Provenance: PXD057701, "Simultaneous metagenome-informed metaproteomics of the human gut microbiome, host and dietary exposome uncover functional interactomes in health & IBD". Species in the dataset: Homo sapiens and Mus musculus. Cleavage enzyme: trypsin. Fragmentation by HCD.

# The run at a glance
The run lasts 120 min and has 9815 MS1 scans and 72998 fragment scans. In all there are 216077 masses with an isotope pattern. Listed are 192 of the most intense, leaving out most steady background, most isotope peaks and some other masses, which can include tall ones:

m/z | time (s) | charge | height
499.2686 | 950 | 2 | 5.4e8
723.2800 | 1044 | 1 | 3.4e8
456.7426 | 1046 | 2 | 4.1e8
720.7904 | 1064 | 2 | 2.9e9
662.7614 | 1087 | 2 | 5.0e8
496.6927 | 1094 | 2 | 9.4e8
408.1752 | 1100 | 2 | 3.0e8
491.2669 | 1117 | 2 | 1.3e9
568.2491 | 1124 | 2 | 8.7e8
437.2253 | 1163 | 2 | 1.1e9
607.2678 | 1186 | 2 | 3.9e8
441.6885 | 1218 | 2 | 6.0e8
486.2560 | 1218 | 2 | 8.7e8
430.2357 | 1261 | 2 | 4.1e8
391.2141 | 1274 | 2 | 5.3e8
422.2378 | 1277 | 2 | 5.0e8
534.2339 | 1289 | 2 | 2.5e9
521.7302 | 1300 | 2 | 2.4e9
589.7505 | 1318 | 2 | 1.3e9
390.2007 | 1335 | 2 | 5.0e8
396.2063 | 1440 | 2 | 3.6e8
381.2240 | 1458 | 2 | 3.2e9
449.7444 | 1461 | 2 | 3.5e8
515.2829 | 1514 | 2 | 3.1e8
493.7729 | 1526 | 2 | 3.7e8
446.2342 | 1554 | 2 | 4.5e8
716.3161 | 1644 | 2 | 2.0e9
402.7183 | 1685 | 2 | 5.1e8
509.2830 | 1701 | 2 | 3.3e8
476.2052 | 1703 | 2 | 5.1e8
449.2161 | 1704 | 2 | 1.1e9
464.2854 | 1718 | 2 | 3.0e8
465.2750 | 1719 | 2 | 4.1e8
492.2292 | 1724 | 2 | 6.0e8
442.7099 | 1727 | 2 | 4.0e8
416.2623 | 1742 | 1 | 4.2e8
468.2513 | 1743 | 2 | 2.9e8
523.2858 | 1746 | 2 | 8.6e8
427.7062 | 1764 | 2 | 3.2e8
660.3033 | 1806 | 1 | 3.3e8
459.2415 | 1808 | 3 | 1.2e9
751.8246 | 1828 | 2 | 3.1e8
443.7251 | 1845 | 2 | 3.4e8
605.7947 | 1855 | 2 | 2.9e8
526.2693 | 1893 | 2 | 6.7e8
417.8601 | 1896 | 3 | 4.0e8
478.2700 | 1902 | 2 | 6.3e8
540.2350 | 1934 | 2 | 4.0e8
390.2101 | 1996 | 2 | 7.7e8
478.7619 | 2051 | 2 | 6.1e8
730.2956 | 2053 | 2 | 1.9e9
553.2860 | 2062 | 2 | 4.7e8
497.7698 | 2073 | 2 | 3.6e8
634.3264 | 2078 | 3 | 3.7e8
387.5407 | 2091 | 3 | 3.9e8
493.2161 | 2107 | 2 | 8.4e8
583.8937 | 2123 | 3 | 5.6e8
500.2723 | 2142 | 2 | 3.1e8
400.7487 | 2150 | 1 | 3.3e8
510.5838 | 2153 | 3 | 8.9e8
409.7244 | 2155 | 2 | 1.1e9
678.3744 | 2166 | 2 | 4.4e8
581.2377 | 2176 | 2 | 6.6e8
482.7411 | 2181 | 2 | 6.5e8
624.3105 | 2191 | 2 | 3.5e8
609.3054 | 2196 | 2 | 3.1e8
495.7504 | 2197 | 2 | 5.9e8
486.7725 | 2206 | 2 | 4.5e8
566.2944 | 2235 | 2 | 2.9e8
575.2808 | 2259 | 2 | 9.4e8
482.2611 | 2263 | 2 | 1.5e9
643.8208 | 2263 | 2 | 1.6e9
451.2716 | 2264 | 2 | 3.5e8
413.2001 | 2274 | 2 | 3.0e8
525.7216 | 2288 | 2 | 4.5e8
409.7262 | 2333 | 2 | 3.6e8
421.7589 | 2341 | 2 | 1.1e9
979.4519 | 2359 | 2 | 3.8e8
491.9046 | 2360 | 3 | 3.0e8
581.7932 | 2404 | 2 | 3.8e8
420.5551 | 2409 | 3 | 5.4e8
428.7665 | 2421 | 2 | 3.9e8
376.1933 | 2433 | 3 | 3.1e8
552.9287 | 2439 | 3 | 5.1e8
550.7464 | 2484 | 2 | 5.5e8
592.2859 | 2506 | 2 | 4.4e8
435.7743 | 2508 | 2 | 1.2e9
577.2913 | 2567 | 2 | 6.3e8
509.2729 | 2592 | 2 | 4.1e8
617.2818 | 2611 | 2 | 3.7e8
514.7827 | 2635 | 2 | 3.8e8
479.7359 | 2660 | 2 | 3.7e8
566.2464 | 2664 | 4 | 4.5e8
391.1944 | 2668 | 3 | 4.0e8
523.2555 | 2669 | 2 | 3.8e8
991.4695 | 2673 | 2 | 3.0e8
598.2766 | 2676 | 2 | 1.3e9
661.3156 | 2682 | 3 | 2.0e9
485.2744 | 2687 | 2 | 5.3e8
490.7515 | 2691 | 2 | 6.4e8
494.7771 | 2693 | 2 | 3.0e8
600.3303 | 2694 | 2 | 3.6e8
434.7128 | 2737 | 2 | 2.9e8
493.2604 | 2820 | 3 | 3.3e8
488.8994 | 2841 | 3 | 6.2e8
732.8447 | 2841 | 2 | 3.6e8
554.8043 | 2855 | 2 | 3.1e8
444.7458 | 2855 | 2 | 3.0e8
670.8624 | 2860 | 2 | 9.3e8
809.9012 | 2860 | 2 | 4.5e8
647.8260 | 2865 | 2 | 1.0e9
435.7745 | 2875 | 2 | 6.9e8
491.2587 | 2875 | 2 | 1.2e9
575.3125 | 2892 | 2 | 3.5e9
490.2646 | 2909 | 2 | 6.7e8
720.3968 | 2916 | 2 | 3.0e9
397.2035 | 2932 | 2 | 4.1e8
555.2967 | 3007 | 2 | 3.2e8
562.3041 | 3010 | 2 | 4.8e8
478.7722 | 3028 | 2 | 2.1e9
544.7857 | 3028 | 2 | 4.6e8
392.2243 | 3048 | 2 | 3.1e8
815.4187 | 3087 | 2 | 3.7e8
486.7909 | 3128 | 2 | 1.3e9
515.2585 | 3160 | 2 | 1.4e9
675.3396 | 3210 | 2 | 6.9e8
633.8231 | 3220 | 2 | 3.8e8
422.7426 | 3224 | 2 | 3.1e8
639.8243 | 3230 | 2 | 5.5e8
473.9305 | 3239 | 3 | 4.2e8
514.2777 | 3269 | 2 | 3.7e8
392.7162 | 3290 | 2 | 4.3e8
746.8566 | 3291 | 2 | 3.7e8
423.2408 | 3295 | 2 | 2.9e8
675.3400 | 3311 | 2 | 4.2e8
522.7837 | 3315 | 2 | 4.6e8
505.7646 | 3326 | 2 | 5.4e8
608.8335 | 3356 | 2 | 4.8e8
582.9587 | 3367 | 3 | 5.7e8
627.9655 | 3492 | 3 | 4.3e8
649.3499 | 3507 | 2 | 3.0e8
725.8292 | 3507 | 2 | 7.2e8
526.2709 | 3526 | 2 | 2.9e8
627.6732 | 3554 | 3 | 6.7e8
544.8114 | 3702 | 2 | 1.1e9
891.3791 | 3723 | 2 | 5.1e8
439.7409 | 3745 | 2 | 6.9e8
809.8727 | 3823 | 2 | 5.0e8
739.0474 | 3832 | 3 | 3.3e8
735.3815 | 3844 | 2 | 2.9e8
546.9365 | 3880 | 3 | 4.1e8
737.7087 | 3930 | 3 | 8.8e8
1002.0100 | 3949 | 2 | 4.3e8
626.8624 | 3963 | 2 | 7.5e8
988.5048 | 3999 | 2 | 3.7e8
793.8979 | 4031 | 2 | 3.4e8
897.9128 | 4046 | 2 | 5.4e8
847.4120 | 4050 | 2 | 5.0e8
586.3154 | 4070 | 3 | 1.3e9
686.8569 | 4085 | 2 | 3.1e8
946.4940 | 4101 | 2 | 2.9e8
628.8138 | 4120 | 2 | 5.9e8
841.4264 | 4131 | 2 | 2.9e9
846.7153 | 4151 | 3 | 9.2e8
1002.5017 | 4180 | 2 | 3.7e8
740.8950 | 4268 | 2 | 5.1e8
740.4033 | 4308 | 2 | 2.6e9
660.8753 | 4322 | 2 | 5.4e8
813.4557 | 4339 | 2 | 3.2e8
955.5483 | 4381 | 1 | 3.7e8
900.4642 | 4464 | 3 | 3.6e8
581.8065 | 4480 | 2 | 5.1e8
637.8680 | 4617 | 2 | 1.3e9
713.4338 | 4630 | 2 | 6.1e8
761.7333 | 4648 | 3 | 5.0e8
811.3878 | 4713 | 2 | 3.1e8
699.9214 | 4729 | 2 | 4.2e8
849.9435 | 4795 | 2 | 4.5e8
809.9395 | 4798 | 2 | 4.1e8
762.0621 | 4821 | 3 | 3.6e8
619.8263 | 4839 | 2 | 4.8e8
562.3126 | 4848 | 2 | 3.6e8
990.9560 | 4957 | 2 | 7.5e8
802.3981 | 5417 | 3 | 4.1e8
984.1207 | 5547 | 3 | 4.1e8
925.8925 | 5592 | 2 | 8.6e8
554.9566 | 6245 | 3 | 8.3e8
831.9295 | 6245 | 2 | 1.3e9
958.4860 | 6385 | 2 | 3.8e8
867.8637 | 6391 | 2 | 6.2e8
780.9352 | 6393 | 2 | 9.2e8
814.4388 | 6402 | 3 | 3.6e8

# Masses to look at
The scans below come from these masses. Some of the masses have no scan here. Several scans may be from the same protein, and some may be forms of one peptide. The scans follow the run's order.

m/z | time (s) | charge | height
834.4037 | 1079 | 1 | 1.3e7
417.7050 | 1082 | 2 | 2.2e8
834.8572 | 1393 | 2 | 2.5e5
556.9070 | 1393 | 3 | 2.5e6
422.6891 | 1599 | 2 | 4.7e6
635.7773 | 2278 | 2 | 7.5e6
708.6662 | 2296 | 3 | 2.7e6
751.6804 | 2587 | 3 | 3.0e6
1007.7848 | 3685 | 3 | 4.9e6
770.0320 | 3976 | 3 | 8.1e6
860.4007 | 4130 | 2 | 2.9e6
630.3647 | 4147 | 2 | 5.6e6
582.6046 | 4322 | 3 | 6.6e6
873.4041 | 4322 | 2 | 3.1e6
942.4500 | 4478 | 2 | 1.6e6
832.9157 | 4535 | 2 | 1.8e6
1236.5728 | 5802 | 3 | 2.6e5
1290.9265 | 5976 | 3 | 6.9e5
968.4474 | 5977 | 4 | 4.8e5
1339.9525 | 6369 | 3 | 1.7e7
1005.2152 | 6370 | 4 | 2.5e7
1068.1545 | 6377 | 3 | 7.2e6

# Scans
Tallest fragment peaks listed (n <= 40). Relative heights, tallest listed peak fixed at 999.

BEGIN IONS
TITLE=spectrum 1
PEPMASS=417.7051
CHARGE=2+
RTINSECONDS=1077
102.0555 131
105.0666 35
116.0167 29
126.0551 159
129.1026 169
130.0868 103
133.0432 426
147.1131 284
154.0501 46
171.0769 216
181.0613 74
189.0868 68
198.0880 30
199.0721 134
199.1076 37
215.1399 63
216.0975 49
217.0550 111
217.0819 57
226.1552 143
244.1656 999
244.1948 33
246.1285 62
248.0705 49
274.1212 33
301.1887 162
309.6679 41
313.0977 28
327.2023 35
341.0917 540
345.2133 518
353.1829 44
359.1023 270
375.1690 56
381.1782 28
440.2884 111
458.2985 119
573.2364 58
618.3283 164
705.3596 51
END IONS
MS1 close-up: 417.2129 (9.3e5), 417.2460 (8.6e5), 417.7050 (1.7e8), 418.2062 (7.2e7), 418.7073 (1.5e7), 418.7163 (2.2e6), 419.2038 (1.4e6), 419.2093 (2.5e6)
Fragment matches: 102.0555 a1 | 129.1026 y1-H2O | 130.0868 y1-NH3 | 133.0432 Imm-C(cam) | 147.1131 y1 | 189.0868 a2 | 199.0721 b2-H2O | 199.1076 int. TP | 215.1399 int. LT | 217.0819 b2 | 226.1552 y2-H2O | 244.1656 y2 | 246.1285 int. C[Carbamidomethyl]L-CO | 248.0705 int. SC[Carbamidomethyl] | 274.1212 int. C[Carbamidomethyl]L | 309.6679 y5++ | 327.2023 y3-H2O | 345.2133 y3 | 353.1829 y6++ | 359.1023 b3-H2O | 375.1690 int. C[Carbamidomethyl]LT | 440.2884 y4-H2O | 458.2985 y4 | 573.2364 b5-H2O | 618.3283 y5 | 705.3596 y6
Sequences that fit:
  ESC[Carbamidomethyl]LTPK (0.99)

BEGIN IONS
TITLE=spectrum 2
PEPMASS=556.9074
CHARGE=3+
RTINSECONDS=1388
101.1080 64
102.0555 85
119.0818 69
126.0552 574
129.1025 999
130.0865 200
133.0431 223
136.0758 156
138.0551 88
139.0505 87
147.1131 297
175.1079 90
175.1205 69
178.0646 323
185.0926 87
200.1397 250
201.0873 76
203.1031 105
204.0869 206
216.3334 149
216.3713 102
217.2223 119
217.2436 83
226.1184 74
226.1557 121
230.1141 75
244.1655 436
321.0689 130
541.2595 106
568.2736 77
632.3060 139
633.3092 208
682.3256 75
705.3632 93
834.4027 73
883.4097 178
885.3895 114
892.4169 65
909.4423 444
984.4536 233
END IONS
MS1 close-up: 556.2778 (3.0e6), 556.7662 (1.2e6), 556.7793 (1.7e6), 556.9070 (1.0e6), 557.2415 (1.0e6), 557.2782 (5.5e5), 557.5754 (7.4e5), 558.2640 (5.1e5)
Relative to scan 1, the neutral mass is about 834.30 Da heavier. Shared peaks include scan 1's y1, y2 and y6.
Fragment matches: 101.1080 Imm-K | 102.0555 Imm-E | 129.1025 y1-H2O | 130.0865 y1-NH3 | 133.0431 a1 | 147.1131 y1 | 226.1557 y2-H2O | 244.1655 y2 | 321.0689 b2 | 705.3632 y6 | 834.4027 y7
Sequences that fit:
  C[Carbamidomethyl]C[Carbamidomethyl]AEADKESC[Carbamidomethyl]LTPK (0.90)

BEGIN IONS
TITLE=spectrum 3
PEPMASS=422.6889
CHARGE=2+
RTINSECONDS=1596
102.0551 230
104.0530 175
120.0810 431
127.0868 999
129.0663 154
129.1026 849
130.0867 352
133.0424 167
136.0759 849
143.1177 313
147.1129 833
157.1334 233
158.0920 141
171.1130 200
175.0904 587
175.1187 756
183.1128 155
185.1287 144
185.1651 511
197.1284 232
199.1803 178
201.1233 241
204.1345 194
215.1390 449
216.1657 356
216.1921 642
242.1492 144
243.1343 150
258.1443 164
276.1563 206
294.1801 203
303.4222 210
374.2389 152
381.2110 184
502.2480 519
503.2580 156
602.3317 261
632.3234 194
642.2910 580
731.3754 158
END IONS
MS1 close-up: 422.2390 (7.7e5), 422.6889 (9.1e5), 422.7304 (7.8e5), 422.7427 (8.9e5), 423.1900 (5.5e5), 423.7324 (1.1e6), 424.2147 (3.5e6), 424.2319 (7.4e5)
Fragment matches: 104.0530 Imm-M | 120.0810 Imm-F | 129.1026 y1-H2O | 130.0867 y1-NH3 | 133.0424 Imm-C(cam) | 147.1129 y1 | 175.0904 a2 | 294.1801 y2 | 381.2110 y3 | 642.2910 y5
Sequences that fit:
  AMC[Carbamidomethyl]TSFK (0.95)

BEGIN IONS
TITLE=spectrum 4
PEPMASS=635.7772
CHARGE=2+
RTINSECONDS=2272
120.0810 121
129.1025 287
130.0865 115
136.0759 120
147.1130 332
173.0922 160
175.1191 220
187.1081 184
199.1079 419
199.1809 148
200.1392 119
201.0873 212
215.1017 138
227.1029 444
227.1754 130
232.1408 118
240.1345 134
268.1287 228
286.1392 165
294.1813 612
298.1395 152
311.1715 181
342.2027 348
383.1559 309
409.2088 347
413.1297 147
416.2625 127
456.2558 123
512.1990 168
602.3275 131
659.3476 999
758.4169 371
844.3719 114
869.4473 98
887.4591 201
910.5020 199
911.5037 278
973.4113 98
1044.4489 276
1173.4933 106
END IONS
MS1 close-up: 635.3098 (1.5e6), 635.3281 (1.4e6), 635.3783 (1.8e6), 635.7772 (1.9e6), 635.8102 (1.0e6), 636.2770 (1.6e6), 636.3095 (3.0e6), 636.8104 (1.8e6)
Fragment matches: 120.0810 Imm-F | 129.1025 y1-H2O | 130.0865 y1-NH3 | 147.1130 y1 | 199.1079 a2 | 227.1029 b2 | 294.1813 y2 | 298.1395 b3 | 844.3719 y7 | 973.4113 y8 | 1044.4489 y9 | 1173.4933 y10
Sequences that fit:
  PEAEAMC[Carbamidomethyl]TSFK (0.99)

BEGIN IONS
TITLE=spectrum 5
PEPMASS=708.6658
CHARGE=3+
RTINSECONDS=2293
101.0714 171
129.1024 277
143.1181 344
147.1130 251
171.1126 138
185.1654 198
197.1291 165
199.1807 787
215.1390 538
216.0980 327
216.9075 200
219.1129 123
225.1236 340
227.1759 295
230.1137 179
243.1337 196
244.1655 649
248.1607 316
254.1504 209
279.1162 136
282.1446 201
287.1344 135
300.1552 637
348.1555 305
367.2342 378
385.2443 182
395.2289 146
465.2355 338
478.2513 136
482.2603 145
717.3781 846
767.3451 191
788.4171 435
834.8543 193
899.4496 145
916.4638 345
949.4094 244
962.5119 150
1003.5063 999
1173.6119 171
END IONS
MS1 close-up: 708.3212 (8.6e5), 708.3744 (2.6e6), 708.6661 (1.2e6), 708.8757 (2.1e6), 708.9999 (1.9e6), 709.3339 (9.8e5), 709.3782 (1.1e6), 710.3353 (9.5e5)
Fragment matches: 101.0714 Imm-Q | 129.1024 y1-H2O | 147.1130 y1 | 199.1807 a2 | 227.1759 b2 | 244.1655 y2 | 834.8543 y14++ | 949.4094 y16++
Sequences that fit:
  ILTQC[Carbamidomethyl]C[Carbamidomethyl]AEADKESC[Carbamidomethyl]LTPK (0.90)

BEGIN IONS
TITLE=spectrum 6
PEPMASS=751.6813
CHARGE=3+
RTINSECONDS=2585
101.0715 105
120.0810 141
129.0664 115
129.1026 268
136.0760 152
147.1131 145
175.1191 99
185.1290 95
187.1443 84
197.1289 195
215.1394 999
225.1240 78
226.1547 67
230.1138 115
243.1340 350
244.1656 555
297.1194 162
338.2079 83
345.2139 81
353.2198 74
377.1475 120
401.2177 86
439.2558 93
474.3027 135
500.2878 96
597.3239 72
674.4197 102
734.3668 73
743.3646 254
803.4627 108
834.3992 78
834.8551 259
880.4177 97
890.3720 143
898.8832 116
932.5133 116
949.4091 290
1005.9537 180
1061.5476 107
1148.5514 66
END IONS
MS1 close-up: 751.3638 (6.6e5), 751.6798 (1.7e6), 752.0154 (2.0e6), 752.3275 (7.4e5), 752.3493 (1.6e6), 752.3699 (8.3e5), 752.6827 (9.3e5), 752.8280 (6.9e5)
Against scan 5, this peptide measures about 129.05 Da heavier. The peaks in common include that scan's y1, y2, y14++ and y16++.
Fragment matches: 101.0715 Imm-Q | 129.1026 y1-H2O | 147.1131 y1 | 215.1394 a2 | 225.1240 b2-H2O | 226.1547 y2-H2O | 230.1138 int. TQ | 243.1340 b2 | 244.1656 y2 | 338.2079 b3-H2O | 345.2139 y3 | 439.2558 b4-H2O | 834.3992 y7 | 834.8551 y14++ | 890.3720 y15-NH3++ | 898.8832 y15++ | 949.4091 y16++ | 1005.9537 y17++ | 1148.5514 y10
Sequences that fit:
  EILTQC[Carbamidomethyl]C[Carbamidomethyl]AEADKESC[Carbamidomethyl]LTPK (0.99)

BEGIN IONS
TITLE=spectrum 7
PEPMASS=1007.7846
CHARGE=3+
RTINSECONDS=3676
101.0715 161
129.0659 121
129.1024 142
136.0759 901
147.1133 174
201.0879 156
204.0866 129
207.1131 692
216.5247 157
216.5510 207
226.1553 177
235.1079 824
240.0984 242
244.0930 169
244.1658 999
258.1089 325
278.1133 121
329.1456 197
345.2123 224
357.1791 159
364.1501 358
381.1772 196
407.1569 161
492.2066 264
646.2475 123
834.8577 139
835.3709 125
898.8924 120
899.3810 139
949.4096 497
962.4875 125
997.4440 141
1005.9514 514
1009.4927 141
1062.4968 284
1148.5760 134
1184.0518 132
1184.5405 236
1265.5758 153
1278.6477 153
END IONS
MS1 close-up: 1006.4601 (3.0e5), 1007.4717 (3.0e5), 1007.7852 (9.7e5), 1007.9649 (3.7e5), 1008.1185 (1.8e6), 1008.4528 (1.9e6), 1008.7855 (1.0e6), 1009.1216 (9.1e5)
Against scan 6, the neutral mass is about 768.31 Da heavier. Shared peaks include scan 6's y1, y2, y3, y10, y14++, y15++, y16++ and y17++.
Fragment matches: 101.0715 Imm-Q | 129.1024 y1-H2O | 136.0759 Imm-Y | 147.1133 y1 | 201.0879 int. AE | 207.1131 a2 | 226.1553 y2-H2O | 235.1079 b2 | 240.0984 int. EQ-H2O | 244.0930 int. NE | 244.1658 y2 | 258.1089 int. EQ | 278.1133 int. YN | 329.1456 int. AEQ | 345.2123 y3 | 357.1791 int. NEI | 364.1501 b3 | 407.1569 int. YNE | 492.2066 b4 | 834.8577 y14++ | 898.8924 y15++ | 949.4096 y16++ | 962.4875 y8 | 997.4440 y17-NH3++ | 1005.9514 y17++ | 1062.4968 y18++ | 1148.5760 y10 | 1184.0518 y20++ | 1265.5758 y21++
Sequences that fit:
  YAEQYNEILTQC[Carbamidomethyl]C[Carbamidomethyl]AEADKESC[Carbamidomethyl]LTPK (0.99)

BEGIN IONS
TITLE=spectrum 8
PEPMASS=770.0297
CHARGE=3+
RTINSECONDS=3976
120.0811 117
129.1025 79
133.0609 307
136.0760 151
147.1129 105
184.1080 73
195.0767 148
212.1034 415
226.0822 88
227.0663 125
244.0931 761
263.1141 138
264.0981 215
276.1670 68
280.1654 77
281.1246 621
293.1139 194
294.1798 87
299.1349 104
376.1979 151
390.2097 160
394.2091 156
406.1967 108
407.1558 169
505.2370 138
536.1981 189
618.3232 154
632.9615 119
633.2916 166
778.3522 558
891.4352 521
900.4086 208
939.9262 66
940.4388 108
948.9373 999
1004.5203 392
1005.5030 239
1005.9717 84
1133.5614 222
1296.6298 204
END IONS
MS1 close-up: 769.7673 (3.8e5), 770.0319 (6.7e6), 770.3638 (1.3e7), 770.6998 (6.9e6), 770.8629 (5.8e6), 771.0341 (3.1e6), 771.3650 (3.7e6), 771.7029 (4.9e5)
Fragment matches: 120.0811 Imm-F | 129.1025 y1-H2O | 147.1129 y1 | 184.1080 a2 | 195.0767 b2-NH3 | 212.1034 b2 | 281.1246 b3-H2O | 294.1798 y2 | 299.1349 b3 | 394.2091 b4-H2O | 778.3522 y13++ | 900.4086 y15++ | 939.9262 y16-H2O++ | 948.9373 y16++
Sequences that fit:
  NPSLPPFERPEAEAMC[Carbamidomethyl]TSFK (0.90)

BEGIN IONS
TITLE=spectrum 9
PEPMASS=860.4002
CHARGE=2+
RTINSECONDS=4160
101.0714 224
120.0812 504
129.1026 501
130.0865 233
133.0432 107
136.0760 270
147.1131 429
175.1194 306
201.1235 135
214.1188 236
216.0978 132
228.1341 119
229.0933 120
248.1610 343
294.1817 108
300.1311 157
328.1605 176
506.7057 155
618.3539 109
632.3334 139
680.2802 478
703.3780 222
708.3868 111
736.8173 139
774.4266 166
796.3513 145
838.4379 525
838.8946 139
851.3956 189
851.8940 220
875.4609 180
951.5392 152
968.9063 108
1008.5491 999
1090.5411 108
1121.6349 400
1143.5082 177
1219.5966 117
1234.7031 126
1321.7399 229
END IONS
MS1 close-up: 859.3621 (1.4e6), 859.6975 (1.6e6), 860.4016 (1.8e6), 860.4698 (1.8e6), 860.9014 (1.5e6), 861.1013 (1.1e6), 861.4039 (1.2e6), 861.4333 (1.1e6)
Fragment matches: 101.0714 Imm-Q | 120.0812 Imm-F | 129.1026 y1-H2O | 130.0865 y1-NH3 | 147.1131 y1 | 201.1235 b2 | 248.1610 y2 | 708.3868 y6 | 851.3956 parent-H2O++ | 851.8940 parent-NH3++ | 1143.5082 y10
Sequences that fit:
  LSQTFPNADFAEITK plus a calcium ion in place of two protons (+37.947 Da), site not determined (0.40)

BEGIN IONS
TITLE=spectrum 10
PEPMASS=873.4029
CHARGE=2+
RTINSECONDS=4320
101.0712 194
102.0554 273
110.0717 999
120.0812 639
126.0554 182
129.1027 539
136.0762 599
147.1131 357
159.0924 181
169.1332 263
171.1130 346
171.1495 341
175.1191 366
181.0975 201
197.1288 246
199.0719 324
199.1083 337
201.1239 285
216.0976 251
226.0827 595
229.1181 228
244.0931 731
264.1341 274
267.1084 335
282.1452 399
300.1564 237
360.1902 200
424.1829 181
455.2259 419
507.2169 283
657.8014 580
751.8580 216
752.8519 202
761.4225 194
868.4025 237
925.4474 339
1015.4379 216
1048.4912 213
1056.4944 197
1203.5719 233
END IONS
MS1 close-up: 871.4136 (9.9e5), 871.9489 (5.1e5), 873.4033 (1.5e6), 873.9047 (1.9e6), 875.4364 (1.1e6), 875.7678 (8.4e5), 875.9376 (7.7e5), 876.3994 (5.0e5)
Fragment matches: 102.0554 a1 | 110.0717 Imm-H | 120.0812 Imm-F | 136.0762 Imm-Y | 171.1130 y2-H2O | 181.0975 int. PT-H2O | 199.1083 int. PT | 201.1239 int. EV-CO | 216.0976 a2 | 226.0827 b2-H2O | 229.1181 int. EV | 244.0931 b2 | 267.1084 int. HE | 300.1564 y3-H2O | 424.1829 b4-H2O | 455.2259 y4 | 751.8580 y13++ | 925.4474 y8 | 1015.4379 b9 | 1056.4944 y9 | 1203.5719 y10
Sequences that fit:
  ENPTTFMGHYLHEVA (0.90)

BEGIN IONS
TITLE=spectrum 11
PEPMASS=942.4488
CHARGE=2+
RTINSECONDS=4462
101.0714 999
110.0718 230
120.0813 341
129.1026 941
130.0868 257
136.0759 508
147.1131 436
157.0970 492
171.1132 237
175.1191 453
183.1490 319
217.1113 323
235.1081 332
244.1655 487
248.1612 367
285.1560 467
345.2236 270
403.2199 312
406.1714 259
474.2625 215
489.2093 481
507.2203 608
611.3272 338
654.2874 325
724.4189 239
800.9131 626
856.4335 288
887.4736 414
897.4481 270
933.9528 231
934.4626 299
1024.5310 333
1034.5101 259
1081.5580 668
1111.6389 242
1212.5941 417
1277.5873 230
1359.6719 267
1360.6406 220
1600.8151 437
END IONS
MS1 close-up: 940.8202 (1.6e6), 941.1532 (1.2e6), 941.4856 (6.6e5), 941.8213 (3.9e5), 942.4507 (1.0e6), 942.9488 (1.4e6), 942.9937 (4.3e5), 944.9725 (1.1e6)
Fragment matches: 110.0718 Imm-H | 120.0813 Imm-F | 136.0759 Imm-Y | 175.1191 y1 | 345.2236 y3 | 406.1714 b4-H2O | 474.2625 y4 | 507.2203 b5-H2O | 611.3272 y5 | 654.2874 b6-H2O | 724.4189 y6 | 887.4736 y7 | 1024.5310 y8 | 1081.5580 y9 | 1212.5941 y10 | 1359.6719 y11
Sequences that fit:
  ENPT[Dehydrated]TFMGHYLHEVAR (0.50)
  E[Dehydrated]NPTTFMGHYLHEVAR (0.30)
  ENPTT[Dehydrated]FMGHYLHEVAR (0.05)
Too few site-determining ions to place the modification firmly.

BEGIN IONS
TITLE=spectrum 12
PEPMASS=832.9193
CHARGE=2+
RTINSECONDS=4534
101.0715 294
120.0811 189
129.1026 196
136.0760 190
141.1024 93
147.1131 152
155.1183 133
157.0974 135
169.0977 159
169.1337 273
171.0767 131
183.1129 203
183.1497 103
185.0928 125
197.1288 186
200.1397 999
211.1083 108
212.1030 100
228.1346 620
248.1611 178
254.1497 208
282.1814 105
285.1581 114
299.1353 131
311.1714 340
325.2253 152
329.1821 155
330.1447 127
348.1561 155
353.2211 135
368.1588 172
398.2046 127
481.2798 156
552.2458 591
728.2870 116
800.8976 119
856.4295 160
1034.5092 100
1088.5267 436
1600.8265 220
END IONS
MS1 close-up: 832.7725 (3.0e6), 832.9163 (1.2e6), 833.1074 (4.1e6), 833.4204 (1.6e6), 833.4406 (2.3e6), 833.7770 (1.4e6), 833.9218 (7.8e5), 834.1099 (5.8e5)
Fragment matches: 101.0715 Imm-Q | 120.0811 Imm-F | 129.1026 y1-H2O | 147.1131 y1 | 183.1129 b2-H2O | 248.1611 y2 | 311.1714 b3-H2O | 329.1821 b3 | 1088.5267 y10
Sequences that fit:
  LSQTFPN[Ammonia-loss]ADFAEITK (0.35)

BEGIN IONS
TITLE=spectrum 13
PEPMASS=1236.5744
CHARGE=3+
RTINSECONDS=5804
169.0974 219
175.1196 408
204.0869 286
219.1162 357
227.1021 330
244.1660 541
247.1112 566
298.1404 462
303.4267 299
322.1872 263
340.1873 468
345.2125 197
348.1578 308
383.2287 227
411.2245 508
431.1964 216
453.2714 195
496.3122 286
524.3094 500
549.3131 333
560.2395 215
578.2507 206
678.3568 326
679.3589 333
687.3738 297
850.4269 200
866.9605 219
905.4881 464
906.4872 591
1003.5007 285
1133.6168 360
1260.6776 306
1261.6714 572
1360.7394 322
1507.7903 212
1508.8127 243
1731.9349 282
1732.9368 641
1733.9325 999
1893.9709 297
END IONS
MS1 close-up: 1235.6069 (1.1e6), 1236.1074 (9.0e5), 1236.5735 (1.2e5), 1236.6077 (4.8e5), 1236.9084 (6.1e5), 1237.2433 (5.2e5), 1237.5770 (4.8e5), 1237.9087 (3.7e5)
Fragment matches: 169.0974 b2 | 244.1660 y2 | 298.1404 b3 | 340.1873 int. PEL | 345.2125 y3 | 383.2287 a4 | 411.2245 b4 | 453.2714 int. PELL | 496.3122 a5 | 524.3094 b5 | 687.3738 b6
Sequences that fit:
  APELLYYAEQYNEILTQC[Carbamidomethyl]C[Carbamidomethyl]AEADKESC[Carbamidomethyl]LTPK (0.90)

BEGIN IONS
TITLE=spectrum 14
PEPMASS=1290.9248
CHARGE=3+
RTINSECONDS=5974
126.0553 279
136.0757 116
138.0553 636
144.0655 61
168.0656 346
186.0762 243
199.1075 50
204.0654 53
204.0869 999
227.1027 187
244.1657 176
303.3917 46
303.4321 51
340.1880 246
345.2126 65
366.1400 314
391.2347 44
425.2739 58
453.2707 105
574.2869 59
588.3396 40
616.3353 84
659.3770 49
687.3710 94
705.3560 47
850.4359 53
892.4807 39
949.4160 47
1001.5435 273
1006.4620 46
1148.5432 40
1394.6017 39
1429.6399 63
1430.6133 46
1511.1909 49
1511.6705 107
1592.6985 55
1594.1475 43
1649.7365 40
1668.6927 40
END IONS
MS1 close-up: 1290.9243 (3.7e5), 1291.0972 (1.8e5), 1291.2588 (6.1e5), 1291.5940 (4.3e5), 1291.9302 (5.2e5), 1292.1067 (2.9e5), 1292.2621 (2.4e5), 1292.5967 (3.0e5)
Compared with scan 13, this peptide measures about 163.05 Da heavier. Recurring here: that scan's y2 and y3. Shifted by that mass: scan 13's b4 to 574.2869 (b5 here), b5 to 687.3710 (b6 here), b6 to 850.4359 (b7 here).
Fragment matches: 136.0757 Imm-Y | 244.1657 y2 | 345.2126 y3 | 574.2869 b5 | 659.3770 a6 | 687.3710 b6 | 705.3560 y6 | 850.4359 b7 | 949.4160 y16++ | 1148.5432 y10 | 1429.6399 y24++ | 1511.1909 y25++ | 1592.6985 y26++ | 1668.6927 y14
Sequences that fit:
  YAPELLYYAEQYNEILTQC[Carbamidomethyl]C[Carbamidomethyl]AEADKESC[Carbamidomethyl]LTPK (0.90)

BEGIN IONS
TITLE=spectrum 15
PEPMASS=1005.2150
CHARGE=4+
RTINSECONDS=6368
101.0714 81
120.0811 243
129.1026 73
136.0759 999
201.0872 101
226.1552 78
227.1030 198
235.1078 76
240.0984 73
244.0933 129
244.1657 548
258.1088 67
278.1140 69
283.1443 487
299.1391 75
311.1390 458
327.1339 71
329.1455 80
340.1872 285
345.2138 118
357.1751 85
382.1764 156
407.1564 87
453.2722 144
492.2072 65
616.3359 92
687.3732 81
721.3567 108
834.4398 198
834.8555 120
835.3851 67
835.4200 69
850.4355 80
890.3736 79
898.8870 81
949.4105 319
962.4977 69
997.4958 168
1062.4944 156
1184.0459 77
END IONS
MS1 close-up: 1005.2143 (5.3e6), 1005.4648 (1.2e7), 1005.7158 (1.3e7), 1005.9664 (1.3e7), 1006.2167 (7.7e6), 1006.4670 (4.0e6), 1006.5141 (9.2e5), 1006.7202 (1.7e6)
Against scan 14, this peptide measures about 147.08 Da heavier. Recurring here: that scan's y2, y3 and y16++. Shifted by that mass: scan 14's b5 to 721.3567 (b6 here), b6 to 834.4398 (b7 here), b7 to 997.4958 (b8 here).
Fragment matches: 101.0714 Imm-Q | 120.0811 Imm-F | 129.1026 y1-H2O | 136.0759 Imm-Y | 201.0872 int. AE | 226.1552 y2-H2O | 227.1030 int. PE | 235.1078 int. YA | 240.0984 int. EQ-H2O | 244.0933 int. NE | 244.1657 y2 | 258.1088 int. EQ | 278.1140 int. YN | 283.1443 a2 | 299.1391 int. YY-CO | 311.1390 b2 | 327.1339 int. YY | 329.1455 int. AEQ | 340.1872 int. PEL | 345.2138 y3 | 357.1751 int. NEI | 382.1764 b3 | 407.1564 int. YNE | 453.2722 int. PELL | 492.2072 int. YAEQ | 616.3359 int. PELLY | 721.3567 b6 | 834.4398 b7 | 834.8555 y14++ | 890.3736 y15-NH3++ | 898.8870 y15++ | 949.4105 y16++ | 962.4977 y8 | 997.4958 b8 | 1062.4944 y18++ | 1184.0459 y20++
Sequences that fit:
  FYAPELLYYAEQYNEILTQC[Carbamidomethyl]C[Carbamidomethyl]AEADKESC[Carbamidomethyl]LTPK (0.90)

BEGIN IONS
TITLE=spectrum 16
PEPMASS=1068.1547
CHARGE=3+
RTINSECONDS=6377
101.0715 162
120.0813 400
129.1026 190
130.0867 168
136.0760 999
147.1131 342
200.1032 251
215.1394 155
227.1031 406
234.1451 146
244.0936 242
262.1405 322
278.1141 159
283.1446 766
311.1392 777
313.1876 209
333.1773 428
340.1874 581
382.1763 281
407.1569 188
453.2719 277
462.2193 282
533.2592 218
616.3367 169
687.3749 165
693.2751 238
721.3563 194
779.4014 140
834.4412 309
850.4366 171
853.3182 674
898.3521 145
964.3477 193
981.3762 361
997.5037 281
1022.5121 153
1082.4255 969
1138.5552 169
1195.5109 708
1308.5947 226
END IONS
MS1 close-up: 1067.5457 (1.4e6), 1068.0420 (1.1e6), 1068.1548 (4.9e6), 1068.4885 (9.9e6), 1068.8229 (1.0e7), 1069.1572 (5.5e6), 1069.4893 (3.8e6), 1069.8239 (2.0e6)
Compared with scan 15, the neutral mass is about 815.39 Da lighter. Shared peaks include scan 15's b2, b3, b6, b7 and b8. Moved by the same mass: that scan's y8 to 147.1131 (y1 here).
Fragment matches: 101.0715 Imm-Q | 120.0813 Imm-F | 129.1026 y1-H2O | 130.0867 y1-NH3 | 136.0760 Imm-Y | 147.1131 y1 | 215.1394 int. LT | 227.1031 int. PE | 244.0936 int. NE | 262.1405 y2 | 278.1141 int. YN | 283.1446 a2 | 311.1392 b2 | 333.1773 y3 | 340.1874 int. PEL | 382.1763 b3 | 407.1569 int. YNE | 453.2719 int. PELL | 462.2193 y4 | 533.2592 y5 | 616.3367 int. PELLY | 721.3563 b6 | 779.4014 int. PELLYY | 834.4412 b7 | 853.3182 y7 | 964.3477 y8-NH3 | 981.3762 y8 | 997.5037 b8 | 1082.4255 y9 | 1195.5109 y10 | 1308.5947 y11
Sequences that fit:
  FYAPELLYYAEQYNEILTQC[Carbamidomethyl]C[Carbamidomethyl]AEADK (0.99)

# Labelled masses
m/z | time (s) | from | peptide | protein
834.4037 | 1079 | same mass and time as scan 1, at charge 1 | ESC[Carbamidomethyl]LTPK | Alb
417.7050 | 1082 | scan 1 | ESC[Carbamidomethyl]LTPK | Alb
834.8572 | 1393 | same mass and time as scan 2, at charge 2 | C[Carbamidomethyl]C[Carbamidomethyl]AEADKESC[Carbamidomethyl]LTPK | Alb
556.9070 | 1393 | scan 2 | C[Carbamidomethyl]C[Carbamidomethyl]AEADKESC[Carbamidomethyl]LTPK | Alb
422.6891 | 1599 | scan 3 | AMC[Carbamidomethyl]TSFK | Alb
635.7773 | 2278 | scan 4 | PEAEAMC[Carbamidomethyl]TSFK | Alb
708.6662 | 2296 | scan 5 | ILTQC[Carbamidomethyl]C[Carbamidomethyl]AEADKESC[Carbamidomethyl]LTPK | Alb
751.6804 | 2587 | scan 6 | EILTQC[Carbamidomethyl]C[Carbamidomethyl]AEADKESC[Carbamidomethyl]LTPK | Alb
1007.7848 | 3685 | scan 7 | YAEQYNEILTQC[Carbamidomethyl]C[Carbamidomethyl]AEADKESC[Carbamidomethyl]LTPK | Alb
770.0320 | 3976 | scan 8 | NPSLPPFERPEAEAMC[Carbamidomethyl]TSFK | Alb
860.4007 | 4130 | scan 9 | LSQTFPNADFAEITK with a calcium ion in place of two protons (+37.947 Da) (unlocalised) (only a guess) | Alb, if the peptide is right
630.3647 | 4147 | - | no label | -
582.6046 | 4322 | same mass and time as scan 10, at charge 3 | ENPTTFMGHYLHEVA | Alb
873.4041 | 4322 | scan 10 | ENPTTFMGHYLHEVA | Alb
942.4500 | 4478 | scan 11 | ENPT[Dehydrated]TFMGHYLHEVAR (site uncertain) | Alb
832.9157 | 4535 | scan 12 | LSQTFPN[Ammonia-loss]ADFAEITK (only a guess) | Alb, if the peptide is right
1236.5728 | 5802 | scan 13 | APELLYYAEQYNEILTQC[Carbamidomethyl]C[Carbamidomethyl]AEADKESC[Carbamidomethyl]LTPK | Alb
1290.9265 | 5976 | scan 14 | YAPELLYYAEQYNEILTQC[Carbamidomethyl]C[Carbamidomethyl]AEADKESC[Carbamidomethyl]LTPK | Alb
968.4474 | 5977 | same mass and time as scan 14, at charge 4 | YAPELLYYAEQYNEILTQC[Carbamidomethyl]C[Carbamidomethyl]AEADKESC[Carbamidomethyl]LTPK | Alb
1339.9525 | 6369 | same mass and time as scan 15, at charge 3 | FYAPELLYYAEQYNEILTQC[Carbamidomethyl]C[Carbamidomethyl]AEADKESC[Carbamidomethyl]LTPK | Alb
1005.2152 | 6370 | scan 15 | FYAPELLYYAEQYNEILTQC[Carbamidomethyl]C[Carbamidomethyl]AEADKESC[Carbamidomethyl]LTPK | Alb
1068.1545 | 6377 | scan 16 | FYAPELLYYAEQYNEILTQC[Carbamidomethyl]C[Carbamidomethyl]AEADK | Alb

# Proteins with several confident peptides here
- Scans 1, 2, 3, 4, 5, 6, 7, 8, 10, 11, 13, 14, 15 and 16: 14 peptides of Albumin (Alb, P07724, Mus musculus). These scans cover residues 133-168 and 173-205 of its 608 residues. Scans 9 and 12 may belong here too.